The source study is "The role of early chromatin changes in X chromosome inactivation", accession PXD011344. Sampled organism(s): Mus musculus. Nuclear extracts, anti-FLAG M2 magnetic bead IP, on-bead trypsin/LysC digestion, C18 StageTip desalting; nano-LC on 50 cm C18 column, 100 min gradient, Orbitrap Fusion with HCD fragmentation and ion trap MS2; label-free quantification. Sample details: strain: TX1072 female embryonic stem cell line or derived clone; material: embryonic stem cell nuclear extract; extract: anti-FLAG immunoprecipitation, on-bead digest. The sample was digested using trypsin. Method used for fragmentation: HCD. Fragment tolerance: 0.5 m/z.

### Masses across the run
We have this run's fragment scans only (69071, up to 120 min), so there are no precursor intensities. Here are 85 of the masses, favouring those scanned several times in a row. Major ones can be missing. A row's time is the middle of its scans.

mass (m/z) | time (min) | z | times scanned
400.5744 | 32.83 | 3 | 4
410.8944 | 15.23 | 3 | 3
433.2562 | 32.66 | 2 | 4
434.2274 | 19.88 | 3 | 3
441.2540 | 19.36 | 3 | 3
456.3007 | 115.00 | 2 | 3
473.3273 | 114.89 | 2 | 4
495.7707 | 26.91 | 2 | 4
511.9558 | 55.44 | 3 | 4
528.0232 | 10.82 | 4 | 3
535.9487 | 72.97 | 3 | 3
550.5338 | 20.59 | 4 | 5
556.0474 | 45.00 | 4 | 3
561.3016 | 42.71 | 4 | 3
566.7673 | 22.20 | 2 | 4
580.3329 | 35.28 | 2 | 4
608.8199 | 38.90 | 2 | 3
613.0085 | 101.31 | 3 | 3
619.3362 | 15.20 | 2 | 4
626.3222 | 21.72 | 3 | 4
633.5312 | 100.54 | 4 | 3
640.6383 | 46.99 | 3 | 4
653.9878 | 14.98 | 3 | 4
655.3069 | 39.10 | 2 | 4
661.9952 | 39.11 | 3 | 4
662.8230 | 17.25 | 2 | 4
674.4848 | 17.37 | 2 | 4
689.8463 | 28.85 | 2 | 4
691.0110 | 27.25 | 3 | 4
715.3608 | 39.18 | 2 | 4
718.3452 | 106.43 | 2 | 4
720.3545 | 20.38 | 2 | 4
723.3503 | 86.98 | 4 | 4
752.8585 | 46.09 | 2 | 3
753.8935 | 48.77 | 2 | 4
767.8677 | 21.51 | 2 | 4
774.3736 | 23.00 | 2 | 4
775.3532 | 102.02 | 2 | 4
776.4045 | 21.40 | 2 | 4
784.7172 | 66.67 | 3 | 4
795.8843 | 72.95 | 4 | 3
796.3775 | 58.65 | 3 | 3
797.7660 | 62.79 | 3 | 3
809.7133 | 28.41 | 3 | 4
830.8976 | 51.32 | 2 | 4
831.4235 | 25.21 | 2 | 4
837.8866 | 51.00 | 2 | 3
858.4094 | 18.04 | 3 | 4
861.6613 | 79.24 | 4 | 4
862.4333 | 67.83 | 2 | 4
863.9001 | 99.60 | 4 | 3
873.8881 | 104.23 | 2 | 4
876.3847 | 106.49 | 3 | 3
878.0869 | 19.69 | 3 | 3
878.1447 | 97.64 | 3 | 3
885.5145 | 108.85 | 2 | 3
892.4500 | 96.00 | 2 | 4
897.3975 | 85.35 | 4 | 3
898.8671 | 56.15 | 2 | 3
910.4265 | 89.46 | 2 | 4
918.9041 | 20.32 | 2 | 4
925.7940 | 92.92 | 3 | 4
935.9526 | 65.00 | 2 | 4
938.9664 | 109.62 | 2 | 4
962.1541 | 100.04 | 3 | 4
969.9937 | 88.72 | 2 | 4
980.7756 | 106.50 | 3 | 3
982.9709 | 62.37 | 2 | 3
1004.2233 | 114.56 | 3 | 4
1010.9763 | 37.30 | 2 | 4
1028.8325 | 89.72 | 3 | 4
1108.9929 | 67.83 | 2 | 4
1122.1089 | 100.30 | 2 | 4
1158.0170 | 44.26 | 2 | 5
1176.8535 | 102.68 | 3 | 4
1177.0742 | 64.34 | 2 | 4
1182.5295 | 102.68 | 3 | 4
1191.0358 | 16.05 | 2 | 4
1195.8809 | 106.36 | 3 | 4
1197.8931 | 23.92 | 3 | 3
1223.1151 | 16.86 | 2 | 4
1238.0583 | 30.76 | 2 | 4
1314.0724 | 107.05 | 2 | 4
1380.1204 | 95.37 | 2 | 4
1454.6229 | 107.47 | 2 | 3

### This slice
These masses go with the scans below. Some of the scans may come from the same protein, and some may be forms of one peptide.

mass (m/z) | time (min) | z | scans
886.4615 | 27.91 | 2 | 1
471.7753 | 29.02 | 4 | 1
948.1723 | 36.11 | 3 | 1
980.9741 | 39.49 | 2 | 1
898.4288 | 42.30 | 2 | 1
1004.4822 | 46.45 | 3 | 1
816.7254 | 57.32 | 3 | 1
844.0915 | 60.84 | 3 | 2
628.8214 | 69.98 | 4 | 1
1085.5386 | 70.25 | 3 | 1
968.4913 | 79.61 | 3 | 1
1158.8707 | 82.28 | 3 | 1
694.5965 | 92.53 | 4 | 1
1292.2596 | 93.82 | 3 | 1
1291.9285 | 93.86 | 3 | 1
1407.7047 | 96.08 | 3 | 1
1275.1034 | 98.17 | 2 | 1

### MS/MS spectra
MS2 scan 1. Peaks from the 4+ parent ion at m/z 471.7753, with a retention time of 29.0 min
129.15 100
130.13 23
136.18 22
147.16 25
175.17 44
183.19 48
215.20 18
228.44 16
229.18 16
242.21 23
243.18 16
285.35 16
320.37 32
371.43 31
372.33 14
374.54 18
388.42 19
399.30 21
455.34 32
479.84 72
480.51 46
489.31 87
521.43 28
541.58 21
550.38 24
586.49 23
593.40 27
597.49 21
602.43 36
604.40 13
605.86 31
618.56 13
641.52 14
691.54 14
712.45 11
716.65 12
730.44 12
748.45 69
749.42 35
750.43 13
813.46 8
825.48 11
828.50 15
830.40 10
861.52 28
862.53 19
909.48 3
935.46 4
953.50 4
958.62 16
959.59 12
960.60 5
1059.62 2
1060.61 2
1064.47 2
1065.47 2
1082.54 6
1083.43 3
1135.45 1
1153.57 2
Top hit: LKEIINNTPLGSSELKK
Confidence in the match: 99%
Source protein: IQ calmodulin-binding motif-containing protein 1 (Iqcb1, Q8BP00)
Annotation: y1 (147.16), y3 (388.42), y5 (604.40), y6 (691.54), y7 (748.45), y8 (861.52), y9 (958.62), y9++ (479.84), y9+++ (320.37), y10 (1059.62), b2 (242.21), b7 (825.48), y1-H2O (129.15), y7-H2O (730.44), y10-H2O++ (521.43), b8-NH3 (909.48), b5 or b11++ (597.49), y7 isotope (749.42), y8 isotope (862.53), y9 isotope (959.59)

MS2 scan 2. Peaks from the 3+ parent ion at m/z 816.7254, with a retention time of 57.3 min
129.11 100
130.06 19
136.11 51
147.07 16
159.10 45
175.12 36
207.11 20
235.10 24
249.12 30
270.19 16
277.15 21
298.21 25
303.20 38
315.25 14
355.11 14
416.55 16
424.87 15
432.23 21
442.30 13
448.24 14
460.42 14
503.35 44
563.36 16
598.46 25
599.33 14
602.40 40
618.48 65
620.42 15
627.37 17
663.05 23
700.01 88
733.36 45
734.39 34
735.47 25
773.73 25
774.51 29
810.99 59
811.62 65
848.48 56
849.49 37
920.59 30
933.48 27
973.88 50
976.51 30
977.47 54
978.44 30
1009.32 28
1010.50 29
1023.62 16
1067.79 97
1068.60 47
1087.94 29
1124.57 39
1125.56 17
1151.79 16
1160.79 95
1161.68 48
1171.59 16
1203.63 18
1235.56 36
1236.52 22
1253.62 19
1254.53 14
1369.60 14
Top hit: KWGFTKFNADEFEDMVAEKR
Confidence in the match: 99%
Source protein: Large ribosomal subunit protein uL16 (Rpl10, Q6ZWV3)
Annotation: y1 (175.12), y2 (303.20), y3 (432.23), y4 (503.35), y5 (602.40), y6 (733.36), y7 (848.48), y7++ (424.87), y8 (977.47), y9 (1124.57), y10 (1253.62), y10++ (627.37), y18++ (1067.79), y19++ (1160.79), b2 (315.25), b5 (620.42), b7++ (448.24), b10++ (598.46), b11++ (663.05), b11+++ (442.30), b16++ (973.88), b17++ (1009.32), y19-H2O++ (1151.79), b2-NH3 (298.21), b3-NH3 (355.11), prec-H2O+++ (810.99), immonium W (159.10), y7 isotope (849.49), y8 isotope (978.44), y9 isotope (1125.56), y10 isotope (1254.53)

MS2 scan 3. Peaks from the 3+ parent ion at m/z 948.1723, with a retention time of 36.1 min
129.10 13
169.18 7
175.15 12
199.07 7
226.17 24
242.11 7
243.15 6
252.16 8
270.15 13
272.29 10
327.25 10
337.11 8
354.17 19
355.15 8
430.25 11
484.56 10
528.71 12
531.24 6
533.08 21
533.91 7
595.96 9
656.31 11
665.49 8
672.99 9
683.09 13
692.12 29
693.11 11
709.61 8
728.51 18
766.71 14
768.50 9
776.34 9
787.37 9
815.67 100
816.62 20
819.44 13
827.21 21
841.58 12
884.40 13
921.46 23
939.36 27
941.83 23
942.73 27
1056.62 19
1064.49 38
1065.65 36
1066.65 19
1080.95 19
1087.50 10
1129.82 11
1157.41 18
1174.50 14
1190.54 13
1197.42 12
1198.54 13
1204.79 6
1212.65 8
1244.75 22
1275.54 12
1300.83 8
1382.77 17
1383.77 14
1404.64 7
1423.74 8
Top hit: VPSAPTEPAAPATPTAPQTPTAQKTPSVK selected as M+1
Confidence in the match: 80%
Could also be: VPSAPTEPAAPATPTAPQ[Deamidated]TPTAQKTPSVK, probability 10%
Source protein: Protein NYNRIN (Nynrin, Q5DTZ0)
Annotation, taking the likeliest candidate: y4 (430.25), y5 (531.24), y7 (787.37), y10 (1056.62), y13 (1382.77), y13++ (692.12), y22++ (1080.95), b10 (921.46), b13 (1190.54), y1-H2O (129.10), b4-H2O (337.11), b19-H2O++ (884.40), a2 (169.18), y13 isotope (1383.77)

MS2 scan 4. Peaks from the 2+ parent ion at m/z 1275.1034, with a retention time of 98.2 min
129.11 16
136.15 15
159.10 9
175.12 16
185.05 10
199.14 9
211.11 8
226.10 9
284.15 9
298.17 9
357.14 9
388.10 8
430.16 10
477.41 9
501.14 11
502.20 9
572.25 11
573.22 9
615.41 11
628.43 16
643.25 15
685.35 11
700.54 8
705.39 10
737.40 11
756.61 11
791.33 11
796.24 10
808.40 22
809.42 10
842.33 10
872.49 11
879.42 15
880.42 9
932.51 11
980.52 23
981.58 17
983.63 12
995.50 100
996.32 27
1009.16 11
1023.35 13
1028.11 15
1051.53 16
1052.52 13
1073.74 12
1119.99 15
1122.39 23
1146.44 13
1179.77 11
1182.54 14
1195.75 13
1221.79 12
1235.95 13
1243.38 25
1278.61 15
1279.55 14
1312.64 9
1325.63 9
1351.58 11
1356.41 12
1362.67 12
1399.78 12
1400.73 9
Top hit: no confident match

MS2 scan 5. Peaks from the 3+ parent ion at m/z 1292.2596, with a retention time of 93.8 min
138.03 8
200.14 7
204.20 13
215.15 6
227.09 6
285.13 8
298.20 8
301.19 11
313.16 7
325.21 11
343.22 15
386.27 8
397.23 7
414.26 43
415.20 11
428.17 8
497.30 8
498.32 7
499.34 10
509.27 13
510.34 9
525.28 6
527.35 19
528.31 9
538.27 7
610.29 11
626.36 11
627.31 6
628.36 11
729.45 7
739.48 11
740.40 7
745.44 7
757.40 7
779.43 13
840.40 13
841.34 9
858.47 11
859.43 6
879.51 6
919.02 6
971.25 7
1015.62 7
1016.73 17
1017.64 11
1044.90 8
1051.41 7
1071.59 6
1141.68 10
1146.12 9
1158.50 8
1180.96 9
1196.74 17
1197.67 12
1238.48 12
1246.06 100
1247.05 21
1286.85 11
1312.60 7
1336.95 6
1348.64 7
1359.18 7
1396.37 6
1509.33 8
Top hit: LTQAITETPENSVPEAEVEDDEGWMSHVLQ[Deamidated]FEDK
Confidence in the match: 50%
Could also be: something else, probability 50%
Source protein: Spliceosome-associated protein CWC27 homolog (Cwc27, Q3TKY6), if the peptide is right
Annotation: y4 (538.27), y7 (879.51), y15++ (919.02), y21++ (1246.06), y24++ (1396.37), y26++ (1509.33), b2 (215.15), b3 (343.22), b4 (414.26), b5 (527.35), b6 (628.36), b7 (757.40), b8 (858.47), b3-H2O (325.21), b4-NH3 (397.23), b6-H2O (610.29), b8-H2O (840.40), a4 (386.27), a5 (499.34), a7 (729.45), y12++ or b7-H2O (739.48), b4 isotope (415.20), b5 isotope (528.31), b8-H2O isotope (841.34), b8 isotope (859.43)

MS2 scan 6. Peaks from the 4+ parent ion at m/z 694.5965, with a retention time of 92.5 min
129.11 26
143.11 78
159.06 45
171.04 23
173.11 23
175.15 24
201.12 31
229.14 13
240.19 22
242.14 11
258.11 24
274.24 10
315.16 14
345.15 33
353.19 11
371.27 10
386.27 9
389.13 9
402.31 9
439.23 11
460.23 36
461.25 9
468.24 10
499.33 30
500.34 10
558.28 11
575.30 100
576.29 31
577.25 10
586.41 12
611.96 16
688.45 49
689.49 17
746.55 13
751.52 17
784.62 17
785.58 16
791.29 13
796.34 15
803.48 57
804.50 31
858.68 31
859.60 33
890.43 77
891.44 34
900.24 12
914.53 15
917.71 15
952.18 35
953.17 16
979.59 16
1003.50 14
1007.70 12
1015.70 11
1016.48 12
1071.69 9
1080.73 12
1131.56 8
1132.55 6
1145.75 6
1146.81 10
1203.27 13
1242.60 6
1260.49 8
Top hit: GISLNMEQWSQLKEQISDIDDAVR
Confidence in the match: 99%
Source protein: Activated RNA polymerase II transcriptional coactivator p15 (Sub1, P11031)
Annotation: y1 (175.15), y2 (274.24), y3 (345.15), y3++ (173.11), y4 (460.23), y5 (575.30), y6 (688.45), y7 (803.48), y7++ (402.31), y8 (890.43), y9 (1003.50), y10 (1131.56), y11 (1260.49), y13++ (751.52), y15++ (858.68), y16++ (952.18), y17++ (1016.48), y18++ (1080.73), y20++ (1203.27), b2 (171.04), b3 (258.11), b4 (371.27), y5-NH3 (558.28), y18-H2O++ (1071.69), b3-H2O (240.19), b4-H2O (353.19), b5-NH3 (468.24), a2 (143.11), immonium W (159.06), y4 isotope (461.25), y5 isotope (576.29), y6 isotope (689.49), y7 isotope (804.50), y8 isotope (891.44), y10 isotope (1132.55)

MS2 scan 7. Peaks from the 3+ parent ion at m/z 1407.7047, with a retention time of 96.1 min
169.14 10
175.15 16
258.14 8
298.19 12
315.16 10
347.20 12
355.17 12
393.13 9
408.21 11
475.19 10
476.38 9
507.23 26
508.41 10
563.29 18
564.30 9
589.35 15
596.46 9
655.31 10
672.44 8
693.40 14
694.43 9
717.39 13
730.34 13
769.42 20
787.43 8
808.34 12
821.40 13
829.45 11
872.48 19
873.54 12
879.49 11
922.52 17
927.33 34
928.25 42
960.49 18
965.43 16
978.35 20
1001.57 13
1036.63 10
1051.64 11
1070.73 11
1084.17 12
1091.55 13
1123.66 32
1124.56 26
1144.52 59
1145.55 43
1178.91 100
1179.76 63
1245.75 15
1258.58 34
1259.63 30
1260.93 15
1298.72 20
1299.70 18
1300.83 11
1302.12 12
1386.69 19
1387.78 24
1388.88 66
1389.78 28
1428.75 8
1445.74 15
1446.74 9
Top hit: SAPVPVTTQQNPPGAPPNVVWQTPLAWQN[Deamidated]PSGWQNQTAR
Confidence in the match: 50%
Could also be: SAPVPVTTQQNPPGAPPNVVWQTPLAWQ[Deamidated]NPSGWQNQTAR, probability 30%; something else, probability 20%
Source protein: Melanoma-associated antigen D1 (Maged1, Q9QYH6), if the peptide is right
Annotation, taking the likeliest candidate: y1 (175.15), y3 (347.20), y4 (475.19), y5 (589.35), y6 (717.39), y8 (960.49), y10 (1144.52), y11 (1259.63), y12 (1387.78), y13++ (787.43), y15++ (879.49), y16++ (928.25), y24++ (1388.88), b4 (355.17), b11 (1123.66), b15 (1445.74), b19++ (927.33), b15-NH3 (1428.75), b11 isotope (1124.56), y10 isotope (1145.55), b15 isotope (1446.74)

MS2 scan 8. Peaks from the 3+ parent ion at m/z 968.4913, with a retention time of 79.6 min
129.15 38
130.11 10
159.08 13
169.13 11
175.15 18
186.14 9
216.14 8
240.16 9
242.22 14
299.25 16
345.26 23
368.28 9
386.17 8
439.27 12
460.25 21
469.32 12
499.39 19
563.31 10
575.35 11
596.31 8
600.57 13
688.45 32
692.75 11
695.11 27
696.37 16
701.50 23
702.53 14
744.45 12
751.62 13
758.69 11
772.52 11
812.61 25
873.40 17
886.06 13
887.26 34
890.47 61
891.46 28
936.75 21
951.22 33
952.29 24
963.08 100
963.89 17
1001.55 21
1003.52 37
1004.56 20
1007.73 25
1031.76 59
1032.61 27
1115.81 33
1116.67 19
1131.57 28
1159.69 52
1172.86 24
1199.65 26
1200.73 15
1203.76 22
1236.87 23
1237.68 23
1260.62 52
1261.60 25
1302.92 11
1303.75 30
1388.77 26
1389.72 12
Compared with scan 6, this peptide measures about 128.10 Da heavier. The peaks in common include scan 6's y4, y5, y6, y8, y9, y10, y11 and y13++. Moved by the same mass: scan 6's b2 to 299.25 (b3 here), b3 to 386.17 (b4 here), b4 to 499.39 (b5 here).
Top hit: KGISLNMEQWSQLKEQISDIDDAVR
Confidence in the match: 99%
Source protein: Activated RNA polymerase II transcriptional coactivator p15 (Sub1, P11031)
Annotation: y1 (175.15), y3 (345.26), y4 (460.25), y5 (575.35), y6 (688.45), y8 (890.47), y9 (1003.52), y10 (1131.57), y11 (1260.62), y12 (1388.77), y12++ (695.11), y13++ (751.62), b2 (186.14), b3 (299.25), b4 (386.17), b5 (499.39), b7 (744.45), b9 (1001.55), b15++ (887.26), b16++ (951.22), b17++ (1007.73), b2-NH3 (169.13), b4-H2O (368.28), b6-NH3 (596.31), b8 or y8-NH3 (873.40), immonium W (159.08), y8 isotope (891.46), y9 isotope (1004.56), y11 isotope (1261.60), y12 isotope (1389.72)

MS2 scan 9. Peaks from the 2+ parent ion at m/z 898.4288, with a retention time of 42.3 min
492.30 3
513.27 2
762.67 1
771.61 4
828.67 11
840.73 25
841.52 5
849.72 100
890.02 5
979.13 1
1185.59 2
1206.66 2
Top hit: ERASS[Phospho]PPDRIDIFGR
Confidence in the match: 45%
Could also be: ERAS[Phospho]SPPDRIDIFGR, probability 10%; something else, probability 45%
Source protein: Arginine and glutamate-rich protein 1 (Arglu1, Q3UL36), if the peptide is right
Annotation, taking the likeliest candidate: y4 (492.30), y10 (1185.59), b5-H3PO4 (513.27), b11-H3PO4 (1206.66), prec-H3PO4++ (849.72)

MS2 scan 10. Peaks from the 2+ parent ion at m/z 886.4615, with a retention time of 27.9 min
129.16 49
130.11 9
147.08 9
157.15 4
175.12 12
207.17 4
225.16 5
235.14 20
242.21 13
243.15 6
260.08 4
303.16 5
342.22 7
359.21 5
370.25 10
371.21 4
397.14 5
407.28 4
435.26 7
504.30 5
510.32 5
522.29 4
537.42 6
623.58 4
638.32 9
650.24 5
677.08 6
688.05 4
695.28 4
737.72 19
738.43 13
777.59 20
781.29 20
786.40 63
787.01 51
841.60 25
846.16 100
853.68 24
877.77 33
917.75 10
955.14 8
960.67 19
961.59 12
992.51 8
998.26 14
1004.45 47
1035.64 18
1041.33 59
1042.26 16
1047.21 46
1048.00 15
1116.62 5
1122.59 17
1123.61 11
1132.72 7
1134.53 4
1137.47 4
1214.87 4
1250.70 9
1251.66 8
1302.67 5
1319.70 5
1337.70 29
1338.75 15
Top hit: LSPHSQGTNIVTSFQR
Confidence in the match: 99%
Source protein: Protein NYNRIN (Nynrin, Q5DTZ0)
Annotation: y1 (175.12), y2 (303.16), y4 (537.42), y5 (638.32), y10 (1122.59), y11 (1250.70), y12 (1337.70), y14++ (786.40), b4 (435.26), b5 (522.29), b6 (650.24), b10 (1035.64), b11 (1134.53), y1-H2O (157.15), y12-H2O (1319.70), y14-H2O++ (777.59), b5-H2O (504.30), b11-H2O (1116.62), a4 (407.28), y6 or y13++ (737.72), prec-H2O++ (877.77), y10 isotope (1123.61), y11 isotope (1251.66), y12 isotope (1338.75)

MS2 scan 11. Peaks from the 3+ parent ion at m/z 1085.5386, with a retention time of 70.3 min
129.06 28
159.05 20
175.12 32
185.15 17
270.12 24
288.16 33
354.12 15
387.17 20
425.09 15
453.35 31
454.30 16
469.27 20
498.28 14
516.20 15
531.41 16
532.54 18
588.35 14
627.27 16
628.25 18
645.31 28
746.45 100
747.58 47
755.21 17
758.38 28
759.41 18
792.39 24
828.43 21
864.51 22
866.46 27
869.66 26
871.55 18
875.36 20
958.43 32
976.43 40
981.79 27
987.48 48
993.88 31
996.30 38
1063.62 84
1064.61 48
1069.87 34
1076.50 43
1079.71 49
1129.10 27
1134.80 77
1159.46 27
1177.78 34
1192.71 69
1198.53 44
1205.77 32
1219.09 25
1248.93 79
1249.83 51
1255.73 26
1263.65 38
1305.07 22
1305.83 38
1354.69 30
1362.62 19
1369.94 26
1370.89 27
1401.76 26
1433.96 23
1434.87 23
Top hit: ASEVEEILDGN[Deamidated]DEKYKAVSISTEPPTYLR
Confidence in the match: 70%
Could also be: something else, probability 30%
Source protein: SWI/SNF-related matrix-associated actin-dependent regulator of chromatin subfamily B member 1 (Smarcb1, Q9Z0H3), if the peptide is right
Annotation: y1 (175.12), y6 (746.45), y7 (875.36), y8 (976.43), y9 (1063.62), y9++ (532.54), y11 (1263.65), y12 (1362.62), y20++ (1134.80), y21++ (1192.71), y22++ (1248.93), y23++ (1305.83), y25++ (1434.87), b2 (159.05), b4 (387.17), b5 (516.20), b6 (645.31), b7 (758.38), b8 (871.55), b18++ (996.30), b24+++ (869.66), b5-H2O (498.28), b6-H2O (627.27), b18-H2O++ (987.48), b3-H2O or y2-H2O (270.12), y2 or b3 (288.16), prec-H2O+++ (1079.71), y6 isotope (747.58), y9 isotope (1064.61)

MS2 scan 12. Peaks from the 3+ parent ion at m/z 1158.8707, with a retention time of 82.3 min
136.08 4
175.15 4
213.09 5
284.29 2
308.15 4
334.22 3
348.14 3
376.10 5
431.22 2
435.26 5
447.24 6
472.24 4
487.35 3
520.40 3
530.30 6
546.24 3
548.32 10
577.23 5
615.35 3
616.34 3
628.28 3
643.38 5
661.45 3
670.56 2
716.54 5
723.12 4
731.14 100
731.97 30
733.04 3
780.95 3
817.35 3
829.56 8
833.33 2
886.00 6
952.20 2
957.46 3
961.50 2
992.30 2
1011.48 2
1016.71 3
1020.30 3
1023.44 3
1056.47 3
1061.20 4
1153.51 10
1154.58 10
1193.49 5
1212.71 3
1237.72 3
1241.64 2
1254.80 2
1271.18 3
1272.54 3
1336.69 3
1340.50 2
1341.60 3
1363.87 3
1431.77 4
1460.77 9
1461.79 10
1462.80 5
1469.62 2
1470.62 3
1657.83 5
Top hit: SGQGGISTESDCAFEPDYAVPPLPVSEGMQHIR
Confidence in the match: 90%
Source protein: Tetratricopeptide repeat, ankyrin repeat and coiled-coil containing 2 (Tanc2, A0A140LJD2)
Annotation: y1 (175.15), y8 (957.46), y10 (1153.51), y12 (1363.87), y13 (1460.77), y13++ (731.14), b9 (817.35), b13 (1193.49), b14 (1340.50), b15 (1469.62), b29++ (1461.79), immonium Y (136.08)

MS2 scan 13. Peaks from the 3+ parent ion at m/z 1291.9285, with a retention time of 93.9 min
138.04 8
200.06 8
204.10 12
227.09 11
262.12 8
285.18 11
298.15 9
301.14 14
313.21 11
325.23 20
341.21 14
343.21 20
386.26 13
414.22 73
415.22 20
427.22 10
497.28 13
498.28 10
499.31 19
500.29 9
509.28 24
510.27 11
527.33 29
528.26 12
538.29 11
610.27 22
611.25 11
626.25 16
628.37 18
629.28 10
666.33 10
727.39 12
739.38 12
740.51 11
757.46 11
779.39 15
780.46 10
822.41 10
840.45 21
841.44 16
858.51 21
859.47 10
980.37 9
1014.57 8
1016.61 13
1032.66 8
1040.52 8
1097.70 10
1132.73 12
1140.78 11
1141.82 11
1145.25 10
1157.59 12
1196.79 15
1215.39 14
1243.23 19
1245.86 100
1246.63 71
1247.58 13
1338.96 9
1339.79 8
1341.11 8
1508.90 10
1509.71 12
Top hit: LTQAITETPENSVPEAEVEDDEGWMSHVLQFEDK
Confidence in the match: 90%
Source protein: Spliceosome-associated protein CWC27 homolog (Cwc27, Q3TKY6)
Annotation: y2 (262.12), y4 (538.29), y5 (666.33), y6 (779.39), y17++ (1032.66), y19++ (1132.73), y21++ (1245.86), y23++ (1338.96), y26++ (1508.90), b3 (343.21), b4 (414.22), b5 (527.33), b6 (628.37), b7 (757.46), b8 (858.51), b3-H2O (325.23), b5-H2O (509.28), b6-H2O (610.27), b7-H2O (739.38), b8-H2O (840.45), a4 (386.26), b4 isotope (415.22), b5 isotope (528.26), b6-H2O isotope (611.25), y6 isotope (780.46), b8 isotope (859.47)

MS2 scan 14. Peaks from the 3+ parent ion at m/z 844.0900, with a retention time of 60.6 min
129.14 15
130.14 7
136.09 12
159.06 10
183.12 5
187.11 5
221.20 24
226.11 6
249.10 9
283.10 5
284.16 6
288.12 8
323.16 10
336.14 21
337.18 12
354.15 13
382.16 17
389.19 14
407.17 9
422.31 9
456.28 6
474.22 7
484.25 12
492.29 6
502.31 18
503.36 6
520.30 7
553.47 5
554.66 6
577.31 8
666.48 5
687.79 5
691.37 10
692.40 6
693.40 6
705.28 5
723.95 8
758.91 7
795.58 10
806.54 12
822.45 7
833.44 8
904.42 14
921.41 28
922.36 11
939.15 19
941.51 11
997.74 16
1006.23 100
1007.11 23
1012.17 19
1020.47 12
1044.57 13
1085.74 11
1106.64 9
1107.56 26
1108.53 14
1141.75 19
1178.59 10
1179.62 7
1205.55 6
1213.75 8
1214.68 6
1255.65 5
Top hit: not identified

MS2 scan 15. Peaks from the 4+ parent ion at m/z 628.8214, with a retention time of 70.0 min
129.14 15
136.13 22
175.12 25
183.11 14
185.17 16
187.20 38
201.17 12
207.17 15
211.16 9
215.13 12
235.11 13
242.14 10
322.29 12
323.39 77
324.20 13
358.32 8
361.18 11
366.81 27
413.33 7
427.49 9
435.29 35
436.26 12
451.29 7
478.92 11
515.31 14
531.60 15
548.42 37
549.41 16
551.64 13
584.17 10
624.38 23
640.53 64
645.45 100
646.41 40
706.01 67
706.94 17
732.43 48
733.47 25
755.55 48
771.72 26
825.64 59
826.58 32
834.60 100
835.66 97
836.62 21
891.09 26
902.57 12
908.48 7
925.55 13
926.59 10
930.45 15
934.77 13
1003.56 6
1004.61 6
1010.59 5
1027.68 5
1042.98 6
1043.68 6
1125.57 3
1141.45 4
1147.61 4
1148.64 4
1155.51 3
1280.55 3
Top hit: SGPLGHDSREQDMVTGLSPLLFR
Confidence in the match: 99%
Source protein: non-specific serine/threonine protein kinase (Mast2, B1AST7)
Annotation: y1 (175.12), y2 (322.29), y3 (435.29), y4 (548.42), y5 (645.45), y5++ (323.39), y6 (732.43), y6++ (366.81), y8 (902.57), y9 (1003.56), b3 (242.14), b12++ (640.53), b12+++ (427.49), b13++ (706.01), b14++ (755.55), b16++ (834.60), b17++ (891.09), b18++ (934.77), b11-NH3 (1147.61), b16-H2O++ (825.64), prec-H2O++++ (624.38), y3 isotope (436.26), y4 isotope (549.41), y5 isotope (646.41), y6 isotope (733.47)

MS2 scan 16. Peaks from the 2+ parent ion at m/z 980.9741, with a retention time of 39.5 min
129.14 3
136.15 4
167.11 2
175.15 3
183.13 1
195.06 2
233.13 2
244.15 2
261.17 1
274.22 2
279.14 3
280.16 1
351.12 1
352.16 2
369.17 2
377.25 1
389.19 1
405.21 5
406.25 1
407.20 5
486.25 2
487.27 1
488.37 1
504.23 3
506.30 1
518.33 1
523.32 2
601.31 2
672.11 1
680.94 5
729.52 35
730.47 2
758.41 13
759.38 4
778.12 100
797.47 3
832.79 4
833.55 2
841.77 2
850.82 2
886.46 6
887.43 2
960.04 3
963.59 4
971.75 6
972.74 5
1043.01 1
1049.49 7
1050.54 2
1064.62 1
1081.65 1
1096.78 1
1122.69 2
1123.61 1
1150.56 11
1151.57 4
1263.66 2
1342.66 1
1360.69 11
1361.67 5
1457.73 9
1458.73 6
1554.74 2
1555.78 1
Top hit: YDQPPPITYQPQQTER
Confidence in the match: 99%
Source protein: Protein salvador homolog 1 (Sav1, Q8VEB2)
Annotation: y1 (175.15), y3 (405.21), y6 (758.41), y7 (886.46), y8 (1049.49), y9 (1150.56), y11 (1360.69), y11++ (680.94), y12 (1457.73), y12++ (729.52), y13++ (778.12), b2 (279.14), b3 (407.20), b4 (504.23), b5 (601.31), b3-H2O (389.19), b4-H2O (486.25), y3 isotope (406.25), y6 isotope (759.38), y7 isotope (887.43), y8 isotope (1050.54), y9 isotope (1151.57), y11 isotope (1361.67), y12 isotope (1458.73)

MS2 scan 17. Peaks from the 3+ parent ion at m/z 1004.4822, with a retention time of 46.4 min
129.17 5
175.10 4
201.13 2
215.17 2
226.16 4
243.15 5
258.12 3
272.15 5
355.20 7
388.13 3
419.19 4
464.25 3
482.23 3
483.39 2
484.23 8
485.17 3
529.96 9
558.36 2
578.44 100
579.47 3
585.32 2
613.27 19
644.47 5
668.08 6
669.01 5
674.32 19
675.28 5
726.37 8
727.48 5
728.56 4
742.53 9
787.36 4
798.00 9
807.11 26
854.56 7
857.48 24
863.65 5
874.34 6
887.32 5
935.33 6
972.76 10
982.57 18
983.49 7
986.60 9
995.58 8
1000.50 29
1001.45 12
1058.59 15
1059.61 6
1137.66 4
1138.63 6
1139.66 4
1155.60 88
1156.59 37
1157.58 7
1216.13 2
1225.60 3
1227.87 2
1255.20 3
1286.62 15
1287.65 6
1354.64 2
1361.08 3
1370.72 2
Top hit: IEAENEKSVPQEEEIMPPSSLPSNNSR
Confidence in the match: 99%
Source protein: Fragile X messenger ribonucleoprotein 1 (Fmr1, P35922)
Annotation: y1 (175.10), y6 (674.32), y7 (787.36), y8 (874.34), y10 (1058.59), y10++ (529.96), y11 (1155.60), y11++ (578.44), y12 (1286.62), b2 (243.15), b9 (1000.50), b11 (1225.60), b11++ (613.27), b12 (1354.64), b13++ (742.53), b14++ (807.11), b15++ (863.65), y11-H2O (1137.66), y11-NH3 (1138.63), b9-H2O (982.57), b14-H2O++ (798.00), a2 (215.17), y8-NH3 or y23+++ (857.48), y6 isotope (675.28), b9 isotope (1001.45), y10 isotope (1059.61), y11-NH3 isotope (1139.66), y11 isotope (1156.59), y12 isotope (1287.65)

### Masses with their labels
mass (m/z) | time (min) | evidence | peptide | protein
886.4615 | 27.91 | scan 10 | LSPHSQGTNIVTSFQR | Nynrin
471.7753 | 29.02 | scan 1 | LKEIINNTPLGSSELKK | Iqcb1
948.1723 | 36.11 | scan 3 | VPSAPTEPAAPATPTAPQTPTAQKTPSVK selected as M+1 (uncertain) | Nynrin
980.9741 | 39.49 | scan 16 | YDQPPPITYQPQQTER | Sav1
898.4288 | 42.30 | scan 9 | ERASS[Phospho]PPDRIDIFGR (only a guess) | Arglu1, if the peptide is right
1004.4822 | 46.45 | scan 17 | IEAENEKSVPQEEEIMPPSSLPSNNSR | Fmr1
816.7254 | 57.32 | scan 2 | KWGFTKFNADEFEDMVAEKR | Rpl10
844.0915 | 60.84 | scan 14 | unknown | -
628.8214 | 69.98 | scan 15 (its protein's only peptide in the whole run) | SGPLGHDSREQDMVTGLSPLLFR | Mast2 (rests on one peptide)
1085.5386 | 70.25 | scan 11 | ASEVEEILDGN[Deamidated]DEKYKAVSISTEPPTYLR (uncertain) | Smarcb1, if the peptide is right
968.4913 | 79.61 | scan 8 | KGISLNMEQWSQLKEQISDIDDAVR | Sub1
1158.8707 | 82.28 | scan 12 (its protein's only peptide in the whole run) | SGQGGISTESDCAFEPDYAVPPLPVSEGMQHIR | Tanc2 (rests on one peptide)
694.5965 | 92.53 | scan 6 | GISLNMEQWSQLKEQISDIDDAVR | Sub1
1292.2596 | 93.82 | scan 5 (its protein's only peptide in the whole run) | LTQAITETPENSVPEAEVEDDEGWMSHVLQ[Deamidated]FEDK (only a guess) | Cwc27, if the peptide is right (rests on one peptide)
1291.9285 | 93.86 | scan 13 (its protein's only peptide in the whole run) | LTQAITETPENSVPEAEVEDDEGWMSHVLQFEDK | Cwc27 (rests on one peptide)
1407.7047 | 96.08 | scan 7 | SAPVPVTTQQNPPGAPPNVVWQTPLAWQN[Deamidated]PSGWQNQTAR (uncertain) | Maged1, if the peptide is right
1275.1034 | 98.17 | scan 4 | unknown | -

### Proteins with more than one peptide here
- Scans 3 and 10: 2 peptides of Protein NYNRIN (Nynrin, Q5DTZ0). These scans cover residues 580-608 and 703-718 of its 1840 residues.
- Scans 6 and 8: 2 peptides of Activated RNA polymerase II transcriptional coactivator p15 (Sub1, P11031). These scans cover residues 101-125 of its 127 residues.